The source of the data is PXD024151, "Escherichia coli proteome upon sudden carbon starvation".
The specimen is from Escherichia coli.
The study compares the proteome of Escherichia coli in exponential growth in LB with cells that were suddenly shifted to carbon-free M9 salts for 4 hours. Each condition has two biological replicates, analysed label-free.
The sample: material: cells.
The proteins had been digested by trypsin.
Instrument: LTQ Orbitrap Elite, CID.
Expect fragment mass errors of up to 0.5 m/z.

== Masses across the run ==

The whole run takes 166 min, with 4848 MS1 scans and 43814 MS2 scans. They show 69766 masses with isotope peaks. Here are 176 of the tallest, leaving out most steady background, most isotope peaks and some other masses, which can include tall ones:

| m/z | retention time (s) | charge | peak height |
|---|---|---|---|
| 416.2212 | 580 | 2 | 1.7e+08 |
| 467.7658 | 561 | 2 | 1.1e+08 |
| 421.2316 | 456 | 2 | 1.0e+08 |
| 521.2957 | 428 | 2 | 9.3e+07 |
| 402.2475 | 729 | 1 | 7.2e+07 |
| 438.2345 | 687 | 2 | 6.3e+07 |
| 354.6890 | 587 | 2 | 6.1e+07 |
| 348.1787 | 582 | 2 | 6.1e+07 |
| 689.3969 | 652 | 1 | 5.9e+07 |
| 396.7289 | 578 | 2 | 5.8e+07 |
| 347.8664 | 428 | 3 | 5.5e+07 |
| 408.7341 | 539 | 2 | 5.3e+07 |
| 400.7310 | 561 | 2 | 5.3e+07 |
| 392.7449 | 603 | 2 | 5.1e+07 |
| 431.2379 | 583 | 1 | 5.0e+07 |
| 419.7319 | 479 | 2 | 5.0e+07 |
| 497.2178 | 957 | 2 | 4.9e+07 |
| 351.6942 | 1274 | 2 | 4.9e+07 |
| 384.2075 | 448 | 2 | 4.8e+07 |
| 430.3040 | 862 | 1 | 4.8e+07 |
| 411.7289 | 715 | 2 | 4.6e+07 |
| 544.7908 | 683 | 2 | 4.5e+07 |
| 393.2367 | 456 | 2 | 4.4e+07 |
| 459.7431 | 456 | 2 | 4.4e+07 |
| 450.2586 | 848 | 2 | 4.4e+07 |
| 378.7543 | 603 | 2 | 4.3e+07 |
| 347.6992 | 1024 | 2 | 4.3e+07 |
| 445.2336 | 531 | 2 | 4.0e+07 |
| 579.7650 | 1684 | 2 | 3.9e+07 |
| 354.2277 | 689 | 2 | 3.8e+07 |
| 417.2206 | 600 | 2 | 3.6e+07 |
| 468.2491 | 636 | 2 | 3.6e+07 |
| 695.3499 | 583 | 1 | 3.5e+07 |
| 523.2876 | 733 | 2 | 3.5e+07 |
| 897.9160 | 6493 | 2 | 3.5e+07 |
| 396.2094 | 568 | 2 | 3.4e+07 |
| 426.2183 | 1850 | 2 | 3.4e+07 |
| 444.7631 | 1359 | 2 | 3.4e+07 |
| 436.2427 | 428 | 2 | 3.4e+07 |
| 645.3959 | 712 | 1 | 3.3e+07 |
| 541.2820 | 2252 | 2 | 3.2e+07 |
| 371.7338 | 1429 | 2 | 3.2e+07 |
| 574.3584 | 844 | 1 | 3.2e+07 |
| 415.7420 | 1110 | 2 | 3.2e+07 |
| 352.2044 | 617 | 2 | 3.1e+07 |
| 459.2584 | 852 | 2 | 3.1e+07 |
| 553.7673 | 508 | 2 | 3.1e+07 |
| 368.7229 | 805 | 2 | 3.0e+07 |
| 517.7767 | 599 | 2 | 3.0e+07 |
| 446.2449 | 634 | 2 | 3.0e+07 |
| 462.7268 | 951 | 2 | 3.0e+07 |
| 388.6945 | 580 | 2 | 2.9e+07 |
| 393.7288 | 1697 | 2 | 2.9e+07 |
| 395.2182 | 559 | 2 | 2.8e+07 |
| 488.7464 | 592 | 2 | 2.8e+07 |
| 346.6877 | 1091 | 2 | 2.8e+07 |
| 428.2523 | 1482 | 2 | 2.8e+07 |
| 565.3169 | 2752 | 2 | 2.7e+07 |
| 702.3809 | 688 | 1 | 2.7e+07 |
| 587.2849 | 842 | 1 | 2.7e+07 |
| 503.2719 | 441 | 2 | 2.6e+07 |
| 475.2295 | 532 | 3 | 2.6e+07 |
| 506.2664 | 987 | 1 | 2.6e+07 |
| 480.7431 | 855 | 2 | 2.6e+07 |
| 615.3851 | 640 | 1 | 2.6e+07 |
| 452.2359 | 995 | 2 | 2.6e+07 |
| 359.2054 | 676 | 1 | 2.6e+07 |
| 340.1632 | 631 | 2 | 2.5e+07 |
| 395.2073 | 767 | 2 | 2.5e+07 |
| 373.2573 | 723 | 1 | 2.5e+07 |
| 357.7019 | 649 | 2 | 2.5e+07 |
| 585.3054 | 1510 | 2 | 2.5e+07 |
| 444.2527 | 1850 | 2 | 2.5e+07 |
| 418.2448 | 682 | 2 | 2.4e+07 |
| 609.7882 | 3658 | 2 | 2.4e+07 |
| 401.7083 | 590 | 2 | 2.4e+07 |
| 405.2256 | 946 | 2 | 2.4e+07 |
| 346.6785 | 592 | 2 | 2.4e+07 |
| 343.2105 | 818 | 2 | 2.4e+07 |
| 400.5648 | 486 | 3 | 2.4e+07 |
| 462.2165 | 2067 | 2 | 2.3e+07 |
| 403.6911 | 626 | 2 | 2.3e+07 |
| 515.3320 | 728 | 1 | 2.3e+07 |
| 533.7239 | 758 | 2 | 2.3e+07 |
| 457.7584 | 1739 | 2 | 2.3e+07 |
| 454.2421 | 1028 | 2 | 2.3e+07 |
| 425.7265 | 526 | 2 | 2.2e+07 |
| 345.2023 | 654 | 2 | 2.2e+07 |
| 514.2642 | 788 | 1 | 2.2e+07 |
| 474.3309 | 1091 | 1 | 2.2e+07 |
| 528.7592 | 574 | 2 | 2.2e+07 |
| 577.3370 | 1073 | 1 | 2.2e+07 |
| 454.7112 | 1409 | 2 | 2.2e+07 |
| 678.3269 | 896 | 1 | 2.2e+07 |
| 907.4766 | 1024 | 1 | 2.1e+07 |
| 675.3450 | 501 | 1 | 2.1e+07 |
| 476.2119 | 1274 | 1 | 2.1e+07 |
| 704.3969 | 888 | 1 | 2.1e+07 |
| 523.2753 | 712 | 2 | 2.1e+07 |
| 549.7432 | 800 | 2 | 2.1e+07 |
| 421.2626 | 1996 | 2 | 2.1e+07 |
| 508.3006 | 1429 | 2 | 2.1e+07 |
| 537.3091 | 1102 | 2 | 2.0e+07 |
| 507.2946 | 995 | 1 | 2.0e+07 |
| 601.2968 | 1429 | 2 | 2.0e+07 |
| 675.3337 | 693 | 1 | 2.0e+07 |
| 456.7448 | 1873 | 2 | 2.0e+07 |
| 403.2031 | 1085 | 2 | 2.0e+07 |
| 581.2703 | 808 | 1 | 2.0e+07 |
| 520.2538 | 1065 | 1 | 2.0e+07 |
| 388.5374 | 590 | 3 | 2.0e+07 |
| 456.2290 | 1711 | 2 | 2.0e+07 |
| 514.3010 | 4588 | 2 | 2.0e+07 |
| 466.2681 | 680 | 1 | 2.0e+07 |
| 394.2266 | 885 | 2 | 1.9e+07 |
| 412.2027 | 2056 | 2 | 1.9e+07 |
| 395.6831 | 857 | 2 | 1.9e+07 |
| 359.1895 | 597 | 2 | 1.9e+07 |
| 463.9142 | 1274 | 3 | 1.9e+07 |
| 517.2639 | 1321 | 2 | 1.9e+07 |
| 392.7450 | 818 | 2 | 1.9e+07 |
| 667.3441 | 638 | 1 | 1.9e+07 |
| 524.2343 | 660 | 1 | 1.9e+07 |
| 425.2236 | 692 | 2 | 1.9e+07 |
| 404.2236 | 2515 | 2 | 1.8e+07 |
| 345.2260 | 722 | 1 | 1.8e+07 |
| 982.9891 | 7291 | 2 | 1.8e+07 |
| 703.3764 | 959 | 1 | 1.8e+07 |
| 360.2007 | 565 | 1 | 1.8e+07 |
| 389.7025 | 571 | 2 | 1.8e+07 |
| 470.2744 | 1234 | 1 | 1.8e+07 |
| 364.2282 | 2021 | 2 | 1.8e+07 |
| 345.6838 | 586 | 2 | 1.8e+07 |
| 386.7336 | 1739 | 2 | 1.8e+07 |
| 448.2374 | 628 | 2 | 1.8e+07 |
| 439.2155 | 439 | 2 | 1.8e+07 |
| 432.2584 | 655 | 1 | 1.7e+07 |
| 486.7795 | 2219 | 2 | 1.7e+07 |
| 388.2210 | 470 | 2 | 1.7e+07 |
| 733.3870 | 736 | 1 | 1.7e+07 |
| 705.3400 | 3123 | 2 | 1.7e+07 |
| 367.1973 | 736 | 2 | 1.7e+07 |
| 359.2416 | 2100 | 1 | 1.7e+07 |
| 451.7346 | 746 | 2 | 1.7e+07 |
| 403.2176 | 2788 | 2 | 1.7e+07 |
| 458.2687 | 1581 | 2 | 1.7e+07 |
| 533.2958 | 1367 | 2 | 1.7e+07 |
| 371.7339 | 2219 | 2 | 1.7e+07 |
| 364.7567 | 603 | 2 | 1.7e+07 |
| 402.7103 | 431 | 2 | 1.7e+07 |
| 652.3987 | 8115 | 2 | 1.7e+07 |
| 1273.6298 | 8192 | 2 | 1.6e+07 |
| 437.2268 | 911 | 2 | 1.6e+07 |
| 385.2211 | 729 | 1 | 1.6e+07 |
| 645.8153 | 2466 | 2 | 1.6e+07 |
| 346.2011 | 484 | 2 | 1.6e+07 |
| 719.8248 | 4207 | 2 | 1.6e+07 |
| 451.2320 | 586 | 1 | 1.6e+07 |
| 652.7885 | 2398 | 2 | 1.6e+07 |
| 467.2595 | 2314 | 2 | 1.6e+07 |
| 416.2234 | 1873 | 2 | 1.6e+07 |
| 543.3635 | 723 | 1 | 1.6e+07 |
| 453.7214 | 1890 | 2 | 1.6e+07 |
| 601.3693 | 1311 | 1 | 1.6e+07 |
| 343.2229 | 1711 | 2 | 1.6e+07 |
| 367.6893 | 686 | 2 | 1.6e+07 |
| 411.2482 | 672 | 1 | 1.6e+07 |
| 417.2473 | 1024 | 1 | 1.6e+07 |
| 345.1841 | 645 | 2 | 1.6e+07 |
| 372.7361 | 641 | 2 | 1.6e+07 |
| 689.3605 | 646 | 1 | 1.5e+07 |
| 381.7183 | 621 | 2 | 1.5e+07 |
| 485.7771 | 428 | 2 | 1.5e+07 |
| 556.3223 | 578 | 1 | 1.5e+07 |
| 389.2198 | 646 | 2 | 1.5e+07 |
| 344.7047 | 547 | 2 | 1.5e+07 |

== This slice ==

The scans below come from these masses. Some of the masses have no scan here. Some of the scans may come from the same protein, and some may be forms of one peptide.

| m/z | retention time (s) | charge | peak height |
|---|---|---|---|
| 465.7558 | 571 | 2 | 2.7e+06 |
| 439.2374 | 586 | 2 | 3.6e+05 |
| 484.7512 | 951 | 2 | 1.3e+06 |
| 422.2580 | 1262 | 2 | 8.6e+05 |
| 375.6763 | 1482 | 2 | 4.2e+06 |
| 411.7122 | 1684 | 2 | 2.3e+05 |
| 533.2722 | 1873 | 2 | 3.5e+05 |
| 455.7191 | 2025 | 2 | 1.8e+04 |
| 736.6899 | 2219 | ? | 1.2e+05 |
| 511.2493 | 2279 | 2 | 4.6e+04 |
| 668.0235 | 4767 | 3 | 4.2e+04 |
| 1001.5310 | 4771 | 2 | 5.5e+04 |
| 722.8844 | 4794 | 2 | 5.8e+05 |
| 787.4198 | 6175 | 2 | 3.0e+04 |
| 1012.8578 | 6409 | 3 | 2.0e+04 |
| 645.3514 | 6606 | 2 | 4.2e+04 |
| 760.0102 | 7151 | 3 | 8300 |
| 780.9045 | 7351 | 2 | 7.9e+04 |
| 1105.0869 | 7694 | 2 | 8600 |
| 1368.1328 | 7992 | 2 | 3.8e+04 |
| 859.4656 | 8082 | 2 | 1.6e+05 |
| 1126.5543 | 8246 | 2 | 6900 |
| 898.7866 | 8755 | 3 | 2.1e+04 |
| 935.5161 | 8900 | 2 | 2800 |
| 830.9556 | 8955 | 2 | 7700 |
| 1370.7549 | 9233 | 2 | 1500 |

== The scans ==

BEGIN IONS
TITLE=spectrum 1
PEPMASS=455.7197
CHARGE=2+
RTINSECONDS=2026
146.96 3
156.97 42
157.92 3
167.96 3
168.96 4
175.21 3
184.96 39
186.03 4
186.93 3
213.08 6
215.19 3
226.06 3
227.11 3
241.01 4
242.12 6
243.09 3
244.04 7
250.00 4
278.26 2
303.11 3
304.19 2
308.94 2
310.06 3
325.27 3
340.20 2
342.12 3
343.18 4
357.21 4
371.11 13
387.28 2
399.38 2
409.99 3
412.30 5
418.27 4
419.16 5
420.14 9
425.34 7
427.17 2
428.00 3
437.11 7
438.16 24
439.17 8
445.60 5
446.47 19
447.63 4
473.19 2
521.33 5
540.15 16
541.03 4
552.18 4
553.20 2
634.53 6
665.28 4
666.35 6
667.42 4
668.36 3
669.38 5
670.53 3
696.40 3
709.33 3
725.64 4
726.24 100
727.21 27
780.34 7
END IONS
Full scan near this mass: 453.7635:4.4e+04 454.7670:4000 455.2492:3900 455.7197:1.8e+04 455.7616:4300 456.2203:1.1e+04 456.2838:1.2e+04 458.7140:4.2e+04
Peak assignments: 156.97 a2 or y1-H2O, 175.21 y1, 184.96 b2, 242.12 b3, 371.11 b4, 420.14 y7²⁺, 446.47 p-H2O²⁺, 540.15 y4, 541.03 y4 isotope, 726.24 y6, 727.21 y6 isotope
Sequence: ALGEDSYR [99%]
Protein: Uncharacterized protein YacC (yacC, P0AA95)

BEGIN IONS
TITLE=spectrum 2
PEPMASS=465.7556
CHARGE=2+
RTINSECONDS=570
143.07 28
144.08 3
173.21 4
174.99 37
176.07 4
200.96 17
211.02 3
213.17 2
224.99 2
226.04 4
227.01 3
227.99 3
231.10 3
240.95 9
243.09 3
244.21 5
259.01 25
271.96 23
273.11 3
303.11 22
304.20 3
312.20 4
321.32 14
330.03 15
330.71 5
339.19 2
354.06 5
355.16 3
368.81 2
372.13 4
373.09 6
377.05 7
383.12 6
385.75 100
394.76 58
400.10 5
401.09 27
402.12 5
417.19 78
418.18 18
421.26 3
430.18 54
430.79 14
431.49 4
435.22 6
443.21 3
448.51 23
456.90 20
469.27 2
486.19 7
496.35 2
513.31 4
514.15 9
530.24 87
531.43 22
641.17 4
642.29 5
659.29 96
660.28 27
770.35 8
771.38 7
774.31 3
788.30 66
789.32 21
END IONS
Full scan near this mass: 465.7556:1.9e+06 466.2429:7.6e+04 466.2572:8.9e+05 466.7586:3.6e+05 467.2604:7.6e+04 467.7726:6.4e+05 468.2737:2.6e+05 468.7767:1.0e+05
Peak assignments: 143.07 b2, 174.99 y1, 271.96 b3, 303.11 y2, 321.32 y5-H2O²⁺, 330.03 y5²⁺, 373.09 a4, 383.12 b4-H2O, 385.75 y6-H2O²⁺, 394.76 y6²⁺, 400.10 y3-NH3, 401.09 b4, 402.12 b4 isotope, 417.19 y3, 418.18 y3 isotope, 430.18 y7²⁺, 456.90 p-H2O²⁺, 486.19 a5, 513.31 y4-NH3, 514.15 b5, 530.24 y4, 531.43 y4 isotope, 642.29 y5-NH3, 659.29 y5, 660.28 y5 isotope, 770.35 y6-H2O, 788.30 y6, 789.32 y6 isotope
Sequence: AAEELNKR [99%]
Protein: Alkyl hydroperoxide reductase subunit F (ahpF, P35340)

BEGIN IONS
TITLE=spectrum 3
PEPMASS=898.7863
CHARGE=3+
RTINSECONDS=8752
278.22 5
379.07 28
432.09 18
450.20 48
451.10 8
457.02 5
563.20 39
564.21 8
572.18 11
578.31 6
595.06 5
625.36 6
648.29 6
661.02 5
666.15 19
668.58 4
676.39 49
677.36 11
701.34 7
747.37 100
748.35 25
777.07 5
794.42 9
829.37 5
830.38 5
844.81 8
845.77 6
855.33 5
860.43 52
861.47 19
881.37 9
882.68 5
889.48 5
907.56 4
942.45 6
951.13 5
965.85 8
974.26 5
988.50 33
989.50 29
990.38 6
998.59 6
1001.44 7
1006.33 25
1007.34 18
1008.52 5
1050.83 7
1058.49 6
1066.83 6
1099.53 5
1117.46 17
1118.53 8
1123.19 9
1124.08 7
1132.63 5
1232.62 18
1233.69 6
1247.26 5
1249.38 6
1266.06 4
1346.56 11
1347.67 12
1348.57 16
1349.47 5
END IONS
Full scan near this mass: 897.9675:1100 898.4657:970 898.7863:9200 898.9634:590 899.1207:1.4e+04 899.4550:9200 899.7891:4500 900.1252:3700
Peak assignments: 278.22 y2, 379.07 y3, 432.09 b4, 450.20 y4, 451.10 y4 isotope, 563.20 y5, 564.21 y5 isotope, 595.06 b5, 625.36 b11²⁺, 666.15 b6, 676.39 y6, 677.36 y6 isotope, 747.37 y7, 748.35 y7 isotope, 860.43 y8, 861.47 y8 isotope, 951.13 y17²⁺, 965.85 b17-NH3²⁺ or b17-H2O²⁺, 988.50 y9, 1006.33 b9, 1007.34 b9 isotope, 1099.53 y10-H2O, 1117.46 y10 or b10-NH3, 1123.19 b20²⁺ or y20-H2O²⁺, 1232.62 y11, 1233.69 y11 isotope, 1249.38 b11, 1346.56 y12, 1348.57 b12, 1349.47 b12 isotope
Sequence: SDNDYAQLVKDVNDEQLALIATMK [99%]
Protein: Xaa-Pro dipeptidase (pepQ, P21165)

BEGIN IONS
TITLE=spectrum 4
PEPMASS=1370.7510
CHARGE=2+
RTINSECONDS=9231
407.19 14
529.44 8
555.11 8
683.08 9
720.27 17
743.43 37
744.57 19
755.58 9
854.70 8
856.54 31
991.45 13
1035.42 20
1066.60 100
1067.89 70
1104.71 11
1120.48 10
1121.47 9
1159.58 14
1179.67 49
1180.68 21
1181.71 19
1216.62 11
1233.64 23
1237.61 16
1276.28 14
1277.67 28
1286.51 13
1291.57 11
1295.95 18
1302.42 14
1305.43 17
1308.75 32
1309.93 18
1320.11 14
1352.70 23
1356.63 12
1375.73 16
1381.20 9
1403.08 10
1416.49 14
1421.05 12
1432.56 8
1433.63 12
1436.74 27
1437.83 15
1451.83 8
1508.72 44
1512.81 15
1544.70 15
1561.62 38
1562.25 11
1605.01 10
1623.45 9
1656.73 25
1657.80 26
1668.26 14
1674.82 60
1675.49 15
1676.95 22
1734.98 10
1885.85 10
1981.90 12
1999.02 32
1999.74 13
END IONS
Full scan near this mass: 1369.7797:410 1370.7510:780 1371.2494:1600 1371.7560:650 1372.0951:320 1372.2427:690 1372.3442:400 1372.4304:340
Peak assignments: 743.43 y7, 744.57 y7 isotope, 856.54 y8, 1066.60 y10, 1120.48 b10, 1179.67 y11, 1180.68 y11 isotope, 1216.62 b11-NH3, 1233.64 b11, 1286.51 b12-H2O, 1308.75 y12, 1309.93 y12 isotope, 1432.56 b13, 1436.74 y13, 1437.83 y13 isotope, 1544.70 b14-NH3, 1561.62 b14, 1656.73 b15-H2O, 1674.82 b15
Sequence: IEAYDEAQSILAQELPILPLASSLR [90%]
Protein: Probable ABC transporter periplasmic-binding protein SapA (sapA, Q47622)

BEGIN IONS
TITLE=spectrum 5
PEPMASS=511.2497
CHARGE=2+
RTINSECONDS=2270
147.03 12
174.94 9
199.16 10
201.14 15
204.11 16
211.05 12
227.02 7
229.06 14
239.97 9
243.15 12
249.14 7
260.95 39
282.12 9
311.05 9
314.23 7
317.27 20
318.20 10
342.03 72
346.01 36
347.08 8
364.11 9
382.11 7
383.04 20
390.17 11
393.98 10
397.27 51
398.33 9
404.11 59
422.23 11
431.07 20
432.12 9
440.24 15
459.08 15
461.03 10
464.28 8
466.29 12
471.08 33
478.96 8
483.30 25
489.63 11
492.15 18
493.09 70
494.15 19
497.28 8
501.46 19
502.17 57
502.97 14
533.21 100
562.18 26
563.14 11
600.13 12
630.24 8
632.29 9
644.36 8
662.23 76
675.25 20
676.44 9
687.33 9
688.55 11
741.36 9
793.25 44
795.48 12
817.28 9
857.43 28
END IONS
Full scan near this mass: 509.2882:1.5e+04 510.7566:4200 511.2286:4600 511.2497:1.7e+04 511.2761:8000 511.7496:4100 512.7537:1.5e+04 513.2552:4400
Peak assignments: 147.03 y1, 211.05 b2-H2O, 229.06 b2, 317.27 y3, 342.03 b3-H2O, 397.27 y7²⁺, 404.11 y4, 471.08 b4-H2O, 502.17 p-H2O²⁺, 533.21 y5, 600.13 b5-H2O, 644.36 y6-H2O, 662.23 y6, 793.25 y7
Sequence: EVMEESGIK [99%]
Protein: NAD-capped RNA hydrolase NudC (nudC, Q8X6X7)

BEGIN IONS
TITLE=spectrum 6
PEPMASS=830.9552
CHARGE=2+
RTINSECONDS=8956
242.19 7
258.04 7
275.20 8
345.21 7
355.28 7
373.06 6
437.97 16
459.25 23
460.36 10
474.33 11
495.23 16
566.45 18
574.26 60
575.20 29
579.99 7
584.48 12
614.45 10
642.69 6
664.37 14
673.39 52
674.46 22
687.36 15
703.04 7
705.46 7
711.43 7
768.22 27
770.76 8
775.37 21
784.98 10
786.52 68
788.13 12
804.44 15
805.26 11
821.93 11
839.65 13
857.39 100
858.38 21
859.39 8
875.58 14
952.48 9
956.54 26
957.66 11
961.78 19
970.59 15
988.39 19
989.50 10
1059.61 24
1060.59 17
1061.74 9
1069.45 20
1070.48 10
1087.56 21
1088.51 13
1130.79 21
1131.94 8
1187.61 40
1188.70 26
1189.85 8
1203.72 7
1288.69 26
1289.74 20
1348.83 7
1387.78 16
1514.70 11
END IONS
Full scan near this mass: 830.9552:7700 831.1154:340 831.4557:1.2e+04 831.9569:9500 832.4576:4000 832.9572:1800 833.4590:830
Peak assignments: 242.19 b3-H2O, 258.04 y2-NH3, 275.20 y2, 345.21 a4, 355.28 b4-H2O, 373.06 b4, 459.25 y4, 460.36 y4 isotope, 474.33 b5, 574.26 y5, 575.20 y5 isotope, 673.39 y6, 674.46 y6 isotope, 687.36 b8-H2O, 705.46 b8, 786.52 y7, 804.44 b9, 821.93 p-H2O²⁺, 857.39 y8, 858.38 y8 isotope, 956.54 y9, 957.66 y9 isotope, 988.39 b11, 989.50 b11 isotope, 1059.61 y10, 1060.59 y10 isotope, 1069.45 b12-H2O, 1070.48 b12-H2O isotope, 1087.56 b12, 1088.51 b12 isotope, 1187.61 y12, 1188.70 y12 isotope, 1288.69 y13, 1289.74 y13 isotope, 1514.70 b16
Sequence: TASITGACVALVDALQK [99%]
Protein: Truncated inactive ribonuclease PH (rph, P0CG19)

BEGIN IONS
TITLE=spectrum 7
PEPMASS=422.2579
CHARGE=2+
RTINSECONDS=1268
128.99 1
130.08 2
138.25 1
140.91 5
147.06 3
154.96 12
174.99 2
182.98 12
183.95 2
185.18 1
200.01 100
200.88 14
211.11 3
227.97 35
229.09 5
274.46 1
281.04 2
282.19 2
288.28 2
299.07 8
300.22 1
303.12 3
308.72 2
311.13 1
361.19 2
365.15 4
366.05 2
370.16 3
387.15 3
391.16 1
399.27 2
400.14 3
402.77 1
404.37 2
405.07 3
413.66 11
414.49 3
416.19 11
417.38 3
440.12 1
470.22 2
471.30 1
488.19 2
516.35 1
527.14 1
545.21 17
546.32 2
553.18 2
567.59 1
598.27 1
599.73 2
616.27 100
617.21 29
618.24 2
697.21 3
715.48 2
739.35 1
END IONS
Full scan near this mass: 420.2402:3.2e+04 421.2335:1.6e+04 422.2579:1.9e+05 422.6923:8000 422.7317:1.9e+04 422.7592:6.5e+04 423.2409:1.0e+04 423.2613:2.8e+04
Peak assignments: 130.08 y1-NH3, 147.06 y1, 200.01 a2, 211.11 b2-NH3, 227.97 b2, 299.07 b3, 303.12 y2, 308.72 y5²⁺, 365.15 y6²⁺, 400.14 a4, 416.19 y3, 417.38 y3 isotope, 545.21 y4, 546.32 y4 isotope, 616.27 y5, 617.21 y5 isotope, 697.21 b6
Sequence: NIAELRK [99%]
Protein: Periplasmic serine endoprotease DegP (degP, P0C0V1)

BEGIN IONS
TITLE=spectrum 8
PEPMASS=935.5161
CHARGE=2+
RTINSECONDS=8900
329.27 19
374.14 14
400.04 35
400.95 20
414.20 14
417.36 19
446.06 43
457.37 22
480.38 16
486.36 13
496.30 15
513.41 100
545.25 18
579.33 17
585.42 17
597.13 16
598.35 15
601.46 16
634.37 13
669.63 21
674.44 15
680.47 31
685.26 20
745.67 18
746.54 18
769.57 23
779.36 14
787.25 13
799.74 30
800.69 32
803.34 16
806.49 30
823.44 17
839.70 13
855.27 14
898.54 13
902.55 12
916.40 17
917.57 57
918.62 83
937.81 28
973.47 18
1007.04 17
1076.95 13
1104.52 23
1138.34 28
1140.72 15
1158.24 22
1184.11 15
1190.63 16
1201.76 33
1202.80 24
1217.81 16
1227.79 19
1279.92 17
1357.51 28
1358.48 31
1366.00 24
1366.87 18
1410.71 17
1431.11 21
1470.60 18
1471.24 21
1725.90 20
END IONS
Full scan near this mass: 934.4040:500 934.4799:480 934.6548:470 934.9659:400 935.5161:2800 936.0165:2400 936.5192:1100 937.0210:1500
Peak assignments: 374.14 b3, 400.04 y8²⁺, 513.41 y5, 669.63 y7, 973.47 b8, 1201.76 b10, 1202.80 b10 isotope, 1366.00 y13, 1366.87 y13 isotope
Sequence: LFLMPLEEVEGVLPGAR [90%]
Protein: Flagellum-specific ATP synthase (fliI, P52612)

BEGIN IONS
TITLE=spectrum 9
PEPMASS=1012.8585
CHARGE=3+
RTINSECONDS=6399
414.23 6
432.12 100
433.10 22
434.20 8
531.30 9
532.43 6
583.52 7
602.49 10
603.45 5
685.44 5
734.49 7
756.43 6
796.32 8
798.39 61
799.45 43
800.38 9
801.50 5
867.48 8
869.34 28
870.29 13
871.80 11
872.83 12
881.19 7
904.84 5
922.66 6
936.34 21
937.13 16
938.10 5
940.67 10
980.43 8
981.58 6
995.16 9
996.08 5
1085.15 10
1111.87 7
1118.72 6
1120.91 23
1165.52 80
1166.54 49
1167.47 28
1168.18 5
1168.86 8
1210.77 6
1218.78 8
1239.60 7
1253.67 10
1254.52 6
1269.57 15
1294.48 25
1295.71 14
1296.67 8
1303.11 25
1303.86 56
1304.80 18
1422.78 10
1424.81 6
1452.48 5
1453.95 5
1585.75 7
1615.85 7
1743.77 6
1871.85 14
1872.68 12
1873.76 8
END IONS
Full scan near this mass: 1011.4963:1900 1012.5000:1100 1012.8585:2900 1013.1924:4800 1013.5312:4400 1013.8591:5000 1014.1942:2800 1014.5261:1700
Peak assignments: 432.12 y4, 433.10 y4 isotope, 531.30 y5, 583.52 y12²⁺, 796.32 b8, 798.39 y8, 867.48 b9, 869.34 y9, 870.29 y9 isotope, 871.80 b16²⁺, 904.84 y17-H2O²⁺, 936.34 b17²⁺, 980.43 b10, 981.58 b10 isotope, 1120.91 y21²⁺, 1165.52 y12, 1166.54 y12 isotope, 1253.67 b24²⁺, 1303.11 b25²⁺, 1422.78 y14, 1585.75 y15, 1871.85 b17, 1872.68 b17 isotope
Sequence: LARPGSDVALDDQLYQEPQAAPVAVPMGK [99%]
Protein: Replication restart protein DnaT (dnaT, P0A8J2)

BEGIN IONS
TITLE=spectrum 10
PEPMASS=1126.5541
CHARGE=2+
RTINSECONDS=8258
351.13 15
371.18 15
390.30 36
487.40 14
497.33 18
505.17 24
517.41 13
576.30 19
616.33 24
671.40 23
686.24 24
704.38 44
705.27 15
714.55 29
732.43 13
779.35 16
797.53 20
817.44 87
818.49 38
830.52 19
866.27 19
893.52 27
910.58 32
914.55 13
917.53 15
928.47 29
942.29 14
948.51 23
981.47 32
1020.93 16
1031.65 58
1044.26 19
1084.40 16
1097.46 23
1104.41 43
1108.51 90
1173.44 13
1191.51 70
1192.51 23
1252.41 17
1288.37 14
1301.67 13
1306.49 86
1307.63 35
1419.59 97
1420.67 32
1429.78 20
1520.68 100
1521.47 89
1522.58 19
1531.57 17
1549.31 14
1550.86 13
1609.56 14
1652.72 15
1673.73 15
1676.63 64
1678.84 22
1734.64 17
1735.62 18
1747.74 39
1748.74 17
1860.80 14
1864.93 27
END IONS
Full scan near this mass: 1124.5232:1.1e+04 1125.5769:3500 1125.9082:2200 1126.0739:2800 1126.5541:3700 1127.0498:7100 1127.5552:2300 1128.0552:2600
Peak assignments: 371.18 b4, 390.30 y4, 505.17 y5, 576.30 y6, 686.24 y7-H2O, 704.38 y7, 705.27 y7 isotope, 732.43 b7, 817.44 y8, 818.49 y8 isotope, 928.47 b9-H2O, 1031.65 y10, 1173.44 y11-H2O, 1191.51 y11, 1192.51 y11 isotope, 1306.49 y12, 1307.63 y12 isotope, 1419.59 y13, 1420.67 y13 isotope, 1520.68 y14, 1747.74 b16, 1748.74 b16 isotope, 1864.93 y17-NH3
Sequence: ALGEFTITLDC(+57.02)DVLQADGGTR [99%]
Protein: Truncated inactive ribonuclease PH (rph, P0CG19)

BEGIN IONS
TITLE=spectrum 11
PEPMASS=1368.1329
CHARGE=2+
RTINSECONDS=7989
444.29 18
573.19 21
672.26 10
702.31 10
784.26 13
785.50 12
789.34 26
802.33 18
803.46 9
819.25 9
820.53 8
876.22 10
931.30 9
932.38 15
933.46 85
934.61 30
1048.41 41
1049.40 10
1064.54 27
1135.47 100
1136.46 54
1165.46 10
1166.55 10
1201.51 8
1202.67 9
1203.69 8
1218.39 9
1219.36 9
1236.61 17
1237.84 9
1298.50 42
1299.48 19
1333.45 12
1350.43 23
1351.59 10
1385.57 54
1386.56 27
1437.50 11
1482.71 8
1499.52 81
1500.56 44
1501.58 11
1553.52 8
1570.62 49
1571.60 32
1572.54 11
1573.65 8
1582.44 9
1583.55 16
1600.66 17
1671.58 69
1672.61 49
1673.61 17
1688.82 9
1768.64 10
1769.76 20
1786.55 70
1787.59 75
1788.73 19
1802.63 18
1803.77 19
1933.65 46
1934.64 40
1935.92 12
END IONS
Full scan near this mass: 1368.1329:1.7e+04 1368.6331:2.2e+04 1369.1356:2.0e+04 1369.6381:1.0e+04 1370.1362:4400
Peak assignments: 444.29 y4, 573.19 y5, 702.31 y6, 784.26 b8-H2O, 789.34 y7, 802.33 b8, 803.46 b8 isotope, 876.22 y8, 931.30 b9-H2O, 932.38 b9-NH3, 933.46 y9, 934.61 y9 isotope, 1048.41 y10, 1049.40 y10 isotope, 1064.54 b10, 1135.47 y11, 1136.46 y11 isotope, 1165.46 b11, 1202.67 y23-H2O²⁺, 1218.39 b12-H2O, 1219.36 b12-NH3, 1236.61 b12, 1298.50 y12, 1299.48 y12 isotope, 1333.45 b13-NH3, 1350.43 b13, 1351.59 b13 isotope, 1385.57 y13, 1386.56 y13 isotope, 1437.50 b14, 1482.71 y14-NH3, 1499.52 y14, 1500.56 y14 isotope, 1553.52 y15-NH3, 1570.62 y15, 1571.60 y15 isotope, 1583.55 b15-NH3, 1600.66 b15, 1671.58 y16, 1672.61 y16 isotope, 1768.64 y17-H2O, 1769.76 y17-NH3, 1786.55 y17, 1787.59 y17 isotope, 1802.63 b17, 1803.77 b17 isotope, 1933.65 y18, 1934.64 y18 isotope
Sequence: ALEGGINFFDTANSYSDGSSEEIVGR [99%]
Protein: 1-deoxyxylulose-5-phosphate synthase YajO (yajO, P77735)

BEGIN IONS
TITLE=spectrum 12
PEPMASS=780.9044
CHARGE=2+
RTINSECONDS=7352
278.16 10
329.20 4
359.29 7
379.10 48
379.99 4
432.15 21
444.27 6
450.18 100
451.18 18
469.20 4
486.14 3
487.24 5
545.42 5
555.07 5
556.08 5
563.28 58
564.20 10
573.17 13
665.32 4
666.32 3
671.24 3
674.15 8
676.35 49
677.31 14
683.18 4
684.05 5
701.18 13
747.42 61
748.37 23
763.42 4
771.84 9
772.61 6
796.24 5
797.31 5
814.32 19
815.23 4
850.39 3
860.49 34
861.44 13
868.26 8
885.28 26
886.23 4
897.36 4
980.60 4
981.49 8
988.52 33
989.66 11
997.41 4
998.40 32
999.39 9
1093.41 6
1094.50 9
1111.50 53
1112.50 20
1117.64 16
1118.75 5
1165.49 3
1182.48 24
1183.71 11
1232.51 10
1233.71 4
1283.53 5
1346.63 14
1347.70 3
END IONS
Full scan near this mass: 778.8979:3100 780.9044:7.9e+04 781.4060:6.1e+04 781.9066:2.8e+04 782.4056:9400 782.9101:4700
Compared with scan 3, the neutral mass is about 1133.54 Da lighter. Recurring here: that scan's y4, y5, y6, y7, y8, y9, y11 and y12.
Peak assignments: 278.16 y2, 329.20 b3, 379.10 y3, 379.99 y3 isotope, 432.15 y4-H2O, 444.27 b4, 450.18 y4, 451.18 y4 isotope, 555.07 b5-H2O, 563.28 y5, 564.20 y5 isotope, 573.17 b5, 676.35 y6, 677.31 y6 isotope, 683.18 b6-H2O, 684.05 b6-NH3, 701.18 b6, 747.42 y7, 748.37 y7 isotope, 771.84 p-H2O²⁺, 796.24 b7-H2O, 797.31 b7-NH3, 814.32 b7, 815.23 b7 isotope, 860.49 y8, 861.44 y8 isotope, 868.26 b8-NH3, 885.28 b8, 886.23 b8 isotope, 981.49 b9-NH3, 988.52 y9, 989.66 y9 isotope, 998.40 b9, 999.39 b9 isotope, 1093.41 b10-H2O, 1094.50 b10-NH3, 1111.50 b10, 1112.50 b10 isotope, 1117.64 y10, 1118.75 y10 isotope, 1165.49 b11-NH3, 1182.48 b11, 1232.51 y11, 1283.53 b12, 1346.63 y12, 1347.70 y12 isotope
Sequence: DVNDEQLALIATMK [99%]
Protein: Xaa-Pro dipeptidase (pepQ, P21165)

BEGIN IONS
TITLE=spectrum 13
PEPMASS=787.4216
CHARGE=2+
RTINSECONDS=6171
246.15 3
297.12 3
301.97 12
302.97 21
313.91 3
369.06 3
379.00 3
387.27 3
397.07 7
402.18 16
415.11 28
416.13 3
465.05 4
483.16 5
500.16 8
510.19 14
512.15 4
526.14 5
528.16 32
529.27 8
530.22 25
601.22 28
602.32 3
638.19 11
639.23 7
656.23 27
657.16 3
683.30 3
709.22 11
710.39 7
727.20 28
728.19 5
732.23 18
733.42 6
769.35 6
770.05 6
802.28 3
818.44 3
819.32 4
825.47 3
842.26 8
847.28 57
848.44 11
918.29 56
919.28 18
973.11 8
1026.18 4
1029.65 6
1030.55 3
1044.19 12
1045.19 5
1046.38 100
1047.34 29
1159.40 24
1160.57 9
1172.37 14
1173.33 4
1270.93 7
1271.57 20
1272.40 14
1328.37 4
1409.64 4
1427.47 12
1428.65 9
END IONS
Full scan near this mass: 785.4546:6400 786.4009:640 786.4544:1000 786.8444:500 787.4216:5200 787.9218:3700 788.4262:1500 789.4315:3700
Peak assignments: 246.15 y2, 301.97 b3, 302.97 y3, 397.07 b4-H2O, 402.18 y4, 415.11 b4, 416.13 b4 isotope, 500.16 a5, 510.19 b5-H2O, 512.15 y5-H2O, 528.16 b5, 529.27 b5 isotope, 530.22 y5, 601.22 y6, 602.32 y6 isotope, 638.19 b6-H2O, 656.23 b6, 657.16 b6 isotope, 709.22 b7-H2O, 727.20 b7, 728.19 b7 isotope, 732.23 y7, 733.42 y7 isotope, 842.26 b8, 847.28 y8, 848.44 y8 isotope, 918.29 y9, 919.28 y9 isotope, 1046.38 y10, 1047.34 y10 isotope, 1159.40 y11, 1160.57 y11 isotope, 1172.37 b11, 1173.33 b11 isotope, 1271.57 b12, 1272.40 b12 isotope, 1328.37 b13, 1409.64 b14-H2O, 1427.47 b14, 1428.65 b14 isotope
Sequence: TAELIQADMAQVGVK [99%]
Protein: Probable ABC transporter periplasmic-binding protein SapA (sapA, Q47622)

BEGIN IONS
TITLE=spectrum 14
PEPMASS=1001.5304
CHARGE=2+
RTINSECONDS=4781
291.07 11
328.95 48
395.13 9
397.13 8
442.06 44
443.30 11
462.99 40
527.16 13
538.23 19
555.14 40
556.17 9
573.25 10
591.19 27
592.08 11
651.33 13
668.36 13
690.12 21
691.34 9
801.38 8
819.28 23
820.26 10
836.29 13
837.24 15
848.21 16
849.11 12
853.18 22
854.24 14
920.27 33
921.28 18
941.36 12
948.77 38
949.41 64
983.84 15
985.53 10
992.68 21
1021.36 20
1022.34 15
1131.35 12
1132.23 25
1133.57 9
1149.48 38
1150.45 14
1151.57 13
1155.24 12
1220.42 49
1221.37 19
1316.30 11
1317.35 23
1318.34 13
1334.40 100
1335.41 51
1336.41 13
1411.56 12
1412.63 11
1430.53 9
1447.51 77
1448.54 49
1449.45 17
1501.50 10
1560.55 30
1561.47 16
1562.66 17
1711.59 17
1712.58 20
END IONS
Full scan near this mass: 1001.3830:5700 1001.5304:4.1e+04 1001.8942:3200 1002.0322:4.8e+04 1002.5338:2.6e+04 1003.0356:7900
Peak assignments: 291.07 y3, 328.95 b3, 442.06 b4, 462.99 y5, 527.16 a5, 538.23 b5-NH3, 555.14 b5, 556.17 b5 isotope, 591.19 y6, 592.08 y6 isotope, 651.33 b6-NH3, 668.36 b6, 690.12 y7, 819.28 y8, 820.26 y8 isotope, 836.29 b8-NH3, 837.24 y16²⁺, 853.18 b8, 854.24 b8 isotope, 920.27 y9, 921.28 y9 isotope, 1021.36 y10, 1022.34 y10 isotope, 1131.35 y11-H2O, 1149.48 y11, 1150.45 y11 isotope, 1220.42 y12, 1221.37 y12 isotope, 1334.40 y13, 1335.41 y13 isotope, 1411.56 b13, 1412.63 b13 isotope, 1430.53 y14-NH3, 1447.51 y14, 1448.54 y14 isotope, 1560.55 y15, 1561.47 y15 isotope, 1711.59 b16, 1712.58 b16 isotope
Sequence: NVDIILNAQTTEVKGDGSK [99%]
Protein: Alkyl hydroperoxide reductase subunit F (ahpF, P35340)

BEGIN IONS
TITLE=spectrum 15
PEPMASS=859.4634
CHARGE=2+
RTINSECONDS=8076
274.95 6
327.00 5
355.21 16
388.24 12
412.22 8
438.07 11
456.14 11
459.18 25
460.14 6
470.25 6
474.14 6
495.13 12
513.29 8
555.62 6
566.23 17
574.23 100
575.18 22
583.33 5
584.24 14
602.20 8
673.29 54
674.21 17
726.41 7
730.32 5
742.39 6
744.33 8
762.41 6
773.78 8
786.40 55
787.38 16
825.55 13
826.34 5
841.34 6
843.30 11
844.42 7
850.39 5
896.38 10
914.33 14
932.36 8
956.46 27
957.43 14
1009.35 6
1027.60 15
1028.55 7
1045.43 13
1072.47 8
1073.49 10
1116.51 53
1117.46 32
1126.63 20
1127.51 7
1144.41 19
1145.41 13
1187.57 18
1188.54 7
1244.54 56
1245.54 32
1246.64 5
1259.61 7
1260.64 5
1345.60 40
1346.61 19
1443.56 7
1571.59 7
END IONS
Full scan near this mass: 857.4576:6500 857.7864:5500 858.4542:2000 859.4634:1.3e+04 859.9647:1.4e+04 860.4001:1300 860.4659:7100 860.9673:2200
Compared with scan 6, this peptide measures about 57.02 Da heavier. The peaks in common include scan 6's b5, y2, y4, y5, y6, y7 and y9. Moved by the same mass: scan 6's b8 to 762.41, b11 to 1045.43, b12 to 1144.41, b16 to 1571.59, y10 to 1116.51.
Peak assignments: 274.95 y2, 355.21 b4-H2O, 388.24 y3, 456.14 b5-H2O, 459.18 y4, 460.14 y4 isotope, 474.14 b5, 513.29 b6-H2O, 574.23 y5, 575.18 y5 isotope, 584.24 b7-H2O, 602.20 b7, 673.29 y6, 674.21 y6 isotope, 730.32 y14²⁺, 744.33 b8-H2O, 762.41 b8, 786.40 y7, 787.38 y7 isotope, 843.30 b9-H2O, 844.42 b9-H2O isotope, 850.39 p-H2O²⁺, 914.33 b10-H2O, 932.36 b10, 956.46 y9, 957.43 y9 isotope, 1045.43 b11, 1116.51 y10, 1117.46 y10 isotope, 1126.63 b12-H2O, 1144.41 b12, 1145.41 b12 isotope, 1187.57 y11, 1188.54 y11 isotope, 1244.54 y12, 1245.54 y12 isotope, 1259.61 b13, 1260.64 b13 isotope, 1345.60 y13, 1346.61 y13 isotope, 1443.56 b15, 1571.59 b16
Sequence: TASITGAC(+57.02)VALVDALQK [99%]
Protein: Truncated inactive ribonuclease PH (rph, P0CG19)

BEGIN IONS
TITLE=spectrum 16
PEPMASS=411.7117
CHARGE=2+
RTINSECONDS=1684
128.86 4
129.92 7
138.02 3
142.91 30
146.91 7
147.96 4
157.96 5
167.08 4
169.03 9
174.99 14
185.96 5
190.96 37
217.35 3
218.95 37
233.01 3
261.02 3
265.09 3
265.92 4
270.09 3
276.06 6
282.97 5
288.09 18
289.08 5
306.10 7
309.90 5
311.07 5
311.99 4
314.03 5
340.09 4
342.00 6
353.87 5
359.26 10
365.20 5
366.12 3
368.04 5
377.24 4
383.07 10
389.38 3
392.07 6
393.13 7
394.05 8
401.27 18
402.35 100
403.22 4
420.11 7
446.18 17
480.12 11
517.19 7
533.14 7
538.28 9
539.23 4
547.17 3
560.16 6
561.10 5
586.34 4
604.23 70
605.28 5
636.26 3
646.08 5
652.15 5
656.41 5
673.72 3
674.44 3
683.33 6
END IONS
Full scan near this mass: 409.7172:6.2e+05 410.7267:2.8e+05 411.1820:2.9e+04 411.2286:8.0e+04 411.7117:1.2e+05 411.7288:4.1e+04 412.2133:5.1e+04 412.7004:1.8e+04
Peak assignments: 157.96 y1-NH3, 174.99 y1, 190.96 a2, 218.95 b2, 276.06 y2, 288.09 b3-H2O, 306.10 b3, 359.26 y7-H2O²⁺, 402.35 p-H2O²⁺, 446.18 y4, 517.19 y5, 547.17 b6, 604.23 y6, 605.28 y6 isotope
Sequence: SMSAGLTR [99%]
Protein: AMP nucleosidase (amn, P0AE13)

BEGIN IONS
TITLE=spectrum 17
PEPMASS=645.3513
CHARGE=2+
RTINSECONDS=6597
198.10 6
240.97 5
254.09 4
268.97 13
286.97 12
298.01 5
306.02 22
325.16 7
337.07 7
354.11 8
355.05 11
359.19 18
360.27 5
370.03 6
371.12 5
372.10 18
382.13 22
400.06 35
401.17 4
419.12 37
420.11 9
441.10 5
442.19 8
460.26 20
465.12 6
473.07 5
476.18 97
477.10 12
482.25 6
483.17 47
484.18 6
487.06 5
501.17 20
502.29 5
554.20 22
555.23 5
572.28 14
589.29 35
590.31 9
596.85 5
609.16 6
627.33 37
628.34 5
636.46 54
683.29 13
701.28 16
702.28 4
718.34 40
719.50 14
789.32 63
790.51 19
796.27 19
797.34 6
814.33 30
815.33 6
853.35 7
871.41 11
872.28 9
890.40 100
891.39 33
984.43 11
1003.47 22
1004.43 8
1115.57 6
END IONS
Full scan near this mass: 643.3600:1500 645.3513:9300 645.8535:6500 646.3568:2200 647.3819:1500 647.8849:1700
Peak assignments: 198.10 b3-H2O, 268.97 b4-H2O, 286.97 b4, 306.02 y2, 372.10 a5, 382.13 b5-H2O, 400.06 b5, 419.12 y3, 420.11 y3 isotope, 476.18 y4, 477.10 y4 isotope, 483.17 b6-H2O, 501.17 b6, 554.20 b7-H2O, 572.28 b7 or y5-NH3, 589.29 y5, 590.31 y5 isotope, 636.46 p-H2O²⁺, 683.29 b8-H2O, 701.28 b8, 702.28 b8 isotope, 718.34 y6, 719.50 y6 isotope, 789.32 y7, 790.51 y7 isotope, 796.27 b9-H2O, 814.33 b9, 815.33 b9 isotope, 853.35 b10-H2O, 871.41 b10, 890.40 y8, 891.39 y8 isotope, 984.43 b11, 1003.47 y9, 1004.43 y9 isotope, 1115.57 b12
Sequence: AGSALTAEIGLMR [99%]
Protein: Intermembrane phospholipid transport system permease protein MlaE (mlaE, P64608)

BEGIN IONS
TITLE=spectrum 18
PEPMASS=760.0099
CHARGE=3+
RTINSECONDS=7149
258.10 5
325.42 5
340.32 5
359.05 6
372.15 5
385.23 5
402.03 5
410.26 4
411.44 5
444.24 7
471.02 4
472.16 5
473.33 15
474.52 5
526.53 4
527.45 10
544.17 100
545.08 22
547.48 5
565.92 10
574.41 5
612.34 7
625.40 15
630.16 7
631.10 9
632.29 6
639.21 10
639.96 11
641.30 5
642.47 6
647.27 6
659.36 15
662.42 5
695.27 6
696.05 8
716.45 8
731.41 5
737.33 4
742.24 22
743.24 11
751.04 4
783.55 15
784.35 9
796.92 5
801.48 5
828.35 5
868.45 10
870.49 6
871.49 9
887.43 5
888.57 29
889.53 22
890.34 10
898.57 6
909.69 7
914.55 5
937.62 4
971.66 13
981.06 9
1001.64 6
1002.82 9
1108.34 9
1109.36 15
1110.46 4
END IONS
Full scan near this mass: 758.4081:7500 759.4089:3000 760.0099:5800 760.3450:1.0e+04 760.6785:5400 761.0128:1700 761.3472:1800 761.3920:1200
Peak assignments: 258.10 b3, 372.15 b4, 385.23 y3-NH3, 473.33 y4, 474.52 y4 isotope, 544.17 y5, 545.08 y5 isotope, 565.92 b10²⁺ or y10-H2O²⁺, 639.21 b11²⁺, 641.30 y6-H2O, 659.36 y6, 696.05 b12²⁺, 871.49 y8-NH3, 887.43 b8, 888.57 y8, 1001.64 y9
Sequence: SGLNAENYENFIQTDAAINR with a calcium ion in place of two protons (+37.947 Da); the site is not settled [90%]
Protein: Periplasmic serine endoprotease DegP (degP, P0C0V1)

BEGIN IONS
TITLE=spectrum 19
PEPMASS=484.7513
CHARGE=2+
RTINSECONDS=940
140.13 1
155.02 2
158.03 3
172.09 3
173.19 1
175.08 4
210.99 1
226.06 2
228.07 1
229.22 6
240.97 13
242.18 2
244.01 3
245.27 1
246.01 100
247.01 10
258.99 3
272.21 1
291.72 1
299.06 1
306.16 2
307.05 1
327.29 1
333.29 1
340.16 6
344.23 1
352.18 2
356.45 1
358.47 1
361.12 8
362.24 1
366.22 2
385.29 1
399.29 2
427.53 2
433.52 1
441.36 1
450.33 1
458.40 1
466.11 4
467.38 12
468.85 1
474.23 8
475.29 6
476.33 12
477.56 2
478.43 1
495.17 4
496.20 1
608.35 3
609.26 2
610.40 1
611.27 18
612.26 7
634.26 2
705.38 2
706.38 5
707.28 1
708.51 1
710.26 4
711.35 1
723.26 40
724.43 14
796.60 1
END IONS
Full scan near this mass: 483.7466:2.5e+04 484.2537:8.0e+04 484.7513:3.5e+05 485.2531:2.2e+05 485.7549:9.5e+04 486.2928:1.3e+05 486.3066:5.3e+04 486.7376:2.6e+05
Peak assignments: 158.03 y1-NH3, 172.09 b2, 175.08 y1, 240.97 b3-H2O, 246.01 y2, 258.99 b3, 306.16 y5²⁺, 340.16 b4-H2O, 361.12 y3, 362.24 y3 isotope, 474.23 y4, 495.17 b5, 496.20 b5 isotope, 608.35 b6, 611.27 y5, 612.26 y5 isotope, 706.38 b7-NH3, 707.28 b7-NH3 isotope, 710.26 y6, 711.35 y6 isotope, 723.26 b7, 724.43 b7 isotope
Sequence: NGSVHIDAR [99%]
Protein: UDP-N-acetylglucosamine 1-carboxyvinyltransferase (murA, P0A749)

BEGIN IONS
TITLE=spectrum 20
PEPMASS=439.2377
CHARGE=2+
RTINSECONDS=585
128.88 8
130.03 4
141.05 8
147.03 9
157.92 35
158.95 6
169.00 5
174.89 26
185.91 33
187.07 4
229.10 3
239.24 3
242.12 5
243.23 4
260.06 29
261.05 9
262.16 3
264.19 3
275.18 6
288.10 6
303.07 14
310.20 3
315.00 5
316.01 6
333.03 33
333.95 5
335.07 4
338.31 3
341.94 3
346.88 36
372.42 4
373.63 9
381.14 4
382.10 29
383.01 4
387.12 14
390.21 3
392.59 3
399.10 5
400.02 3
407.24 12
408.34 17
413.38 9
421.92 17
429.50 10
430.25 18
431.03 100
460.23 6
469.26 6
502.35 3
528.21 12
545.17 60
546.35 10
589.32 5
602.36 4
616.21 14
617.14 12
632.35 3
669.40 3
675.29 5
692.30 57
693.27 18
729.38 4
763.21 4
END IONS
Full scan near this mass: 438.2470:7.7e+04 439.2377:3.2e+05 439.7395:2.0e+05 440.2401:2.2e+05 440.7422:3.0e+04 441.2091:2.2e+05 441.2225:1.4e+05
Peak assignments: 157.92 a2, 169.00 b2-NH3, 174.89 y1, 185.91 b2, 303.07 y2, 315.00 b3-H2O, 316.01 b3-NH3, 333.03 b3, 346.88 y5²⁺, 382.10 y6²⁺, 430.25 p-H2O²⁺, 431.03 y3, 528.21 y4-NH3, 545.17 y4, 546.35 y4 isotope, 692.30 y5, 693.27 y5 isotope, 763.21 y6
Sequence: NAFNQKR [99%]
Protein: 1,4-dihydroxy-2-naphthoyl-CoA synthase (menB, P0ABU0)

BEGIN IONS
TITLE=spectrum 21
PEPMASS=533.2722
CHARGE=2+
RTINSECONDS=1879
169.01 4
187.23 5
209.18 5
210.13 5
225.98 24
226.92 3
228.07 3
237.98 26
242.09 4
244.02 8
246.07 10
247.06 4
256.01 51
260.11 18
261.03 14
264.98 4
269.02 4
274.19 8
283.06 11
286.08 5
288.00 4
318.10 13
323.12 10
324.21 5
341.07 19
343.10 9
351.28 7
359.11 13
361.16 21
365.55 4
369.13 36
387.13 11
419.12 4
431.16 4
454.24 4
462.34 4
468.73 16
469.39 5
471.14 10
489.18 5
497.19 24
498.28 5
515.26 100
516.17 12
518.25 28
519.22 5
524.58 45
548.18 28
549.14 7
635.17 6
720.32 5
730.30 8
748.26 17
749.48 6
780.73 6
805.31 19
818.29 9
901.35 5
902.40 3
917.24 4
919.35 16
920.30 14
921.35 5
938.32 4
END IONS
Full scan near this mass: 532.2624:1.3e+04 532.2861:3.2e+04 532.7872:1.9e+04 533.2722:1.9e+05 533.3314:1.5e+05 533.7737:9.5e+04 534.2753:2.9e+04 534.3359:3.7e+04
Peak assignments: 244.02 y2-NH3, 260.11 y5²⁺, 269.02 b2-NH3, 286.08 b2, 318.10 y3, 431.16 y4, 468.73 y8²⁺, 518.25 y5, 519.22 y5 isotope, 524.58 p-H2O²⁺, 548.18 b4, 549.14 b4 isotope, 635.17 b5, 720.32 a6, 730.30 b6-H2O, 748.26 b6, 805.31 b7, 901.35 b8-H2O, 919.35 b8
Sequence: ERFDSLGNK [99%]
Protein: Queuine tRNA-ribosyltransferase (tgt, P0A849)

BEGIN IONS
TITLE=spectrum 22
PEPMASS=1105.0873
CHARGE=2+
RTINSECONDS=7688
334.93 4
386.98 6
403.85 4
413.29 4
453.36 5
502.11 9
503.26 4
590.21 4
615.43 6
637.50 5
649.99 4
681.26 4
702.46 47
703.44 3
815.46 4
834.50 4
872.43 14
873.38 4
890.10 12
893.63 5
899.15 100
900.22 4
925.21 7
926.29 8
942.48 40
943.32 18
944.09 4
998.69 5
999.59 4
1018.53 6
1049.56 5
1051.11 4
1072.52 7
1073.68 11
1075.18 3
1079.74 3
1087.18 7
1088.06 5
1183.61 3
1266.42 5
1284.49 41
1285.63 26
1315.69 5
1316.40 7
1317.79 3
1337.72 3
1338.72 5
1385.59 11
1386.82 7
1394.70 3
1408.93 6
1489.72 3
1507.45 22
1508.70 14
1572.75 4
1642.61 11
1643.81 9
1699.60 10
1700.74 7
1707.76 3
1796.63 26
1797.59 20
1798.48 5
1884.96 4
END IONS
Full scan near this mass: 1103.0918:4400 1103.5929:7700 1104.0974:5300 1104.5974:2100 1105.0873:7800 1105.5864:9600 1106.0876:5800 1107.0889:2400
Peak assignments: 386.98 y3, 413.29 b4, 502.11 y4, 615.43 y5, 702.46 y6, 703.44 y6 isotope, 815.46 y7, 872.43 y8, 873.38 y8 isotope, 899.15 y17²⁺, 925.21 b9, 926.29 y9-NH3, 942.48 y18²⁺, 1072.52 y10, 1284.49 y12, 1285.63 y12 isotope, 1385.59 y13, 1489.72 b15-H2O, 1507.45 b15, 1642.61 y15, 1699.60 y16, 1700.74 y16 isotope, 1707.76 b17, 1796.63 y17, 1797.59 y17 isotope
Sequence: IVISPGPC(+57.02)TPDEAGISLDVIR [99%]
Protein: Aminodeoxychorismate synthase component 2 (pabA, P00903)

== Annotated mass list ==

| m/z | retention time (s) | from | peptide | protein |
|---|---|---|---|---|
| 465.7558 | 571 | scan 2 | AAEELNKR | ahpF |
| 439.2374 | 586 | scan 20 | NAFNQKR | menB |
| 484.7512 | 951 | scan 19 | NGSVHIDAR | murA |
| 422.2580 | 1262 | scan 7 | NIAELRK | degP |
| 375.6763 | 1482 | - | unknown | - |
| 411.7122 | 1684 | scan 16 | SMSAGLTR | amn |
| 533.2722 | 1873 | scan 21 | ERFDSLGNK | tgt |
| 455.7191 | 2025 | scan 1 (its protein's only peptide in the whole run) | ALGEDSYR | yacC (rests on one peptide) |
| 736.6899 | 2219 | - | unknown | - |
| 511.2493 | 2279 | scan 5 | EVMEESGIK | nudC |
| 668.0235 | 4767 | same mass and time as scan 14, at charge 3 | NVDIILNAQTTEVKGDGSK | ahpF |
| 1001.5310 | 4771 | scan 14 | NVDIILNAQTTEVKGDGSK | ahpF |
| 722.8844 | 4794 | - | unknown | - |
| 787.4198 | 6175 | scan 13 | TAELIQADMAQVGVK | sapA |
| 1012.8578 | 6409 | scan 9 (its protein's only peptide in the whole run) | LARPGSDVALDDQLYQEPQAAPVAVPMGK | dnaT (rests on one peptide) |
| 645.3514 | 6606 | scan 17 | AGSALTAEIGLMR | mlaE |
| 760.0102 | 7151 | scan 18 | SGLNAENYENFIQTDAAINR, carrying a calcium ion in place of two protons (+37.947 Da) at an undetermined site | degP |
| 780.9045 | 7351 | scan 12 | DVNDEQLALIATMK | pepQ |
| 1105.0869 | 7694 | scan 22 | IVISPGPC(+57.02)TPDEAGISLDVIR | pabA |
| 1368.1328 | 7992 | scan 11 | ALEGGINFFDTANSYSDGSSEEIVGR | yajO |
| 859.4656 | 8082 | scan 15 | TASITGAC(+57.02)VALVDALQK | rph |
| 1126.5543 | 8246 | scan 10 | ALGEFTITLDC(+57.02)DVLQADGGTR | rph |
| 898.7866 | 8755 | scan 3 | SDNDYAQLVKDVNDEQLALIATMK | pepQ |
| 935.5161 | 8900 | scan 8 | LFLMPLEEVEGVLPGAR | fliI |
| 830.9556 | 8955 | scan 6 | TASITGACVALVDALQK | rph |
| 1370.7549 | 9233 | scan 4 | IEAYDEAQSILAQELPILPLASSLR | sapA |

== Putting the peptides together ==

- Scans 2 and 14: 2 peptides of Alkyl hydroperoxide reductase subunit F (ahpF, P35340). These scans cover residues 203-210 and 405-423 of its 521 residues.
- Scans 3 and 12: 2 peptides of Xaa-Pro dipeptidase (pepQ, P21165). These scans cover residues 266-289 of its 443 residues.
- Scans 4 and 13: 2 peptides of Probable ABC transporter periplasmic-binding protein SapA (sapA, Q47622). These scans cover residues 396-410 and 488-512 of its 547 residues.
- Scans 6, 10 and 15: 2 peptides of Truncated inactive ribonuclease PH (rph, P0CG19). These scans cover residues 106-143 of its 228 residues.
- Scans 7 and 18: 2 peptides of Periplasmic serine endoprotease DegP (degP, P0C0V1). These scans cover residues 214-233 and 443-449 of its 474 residues.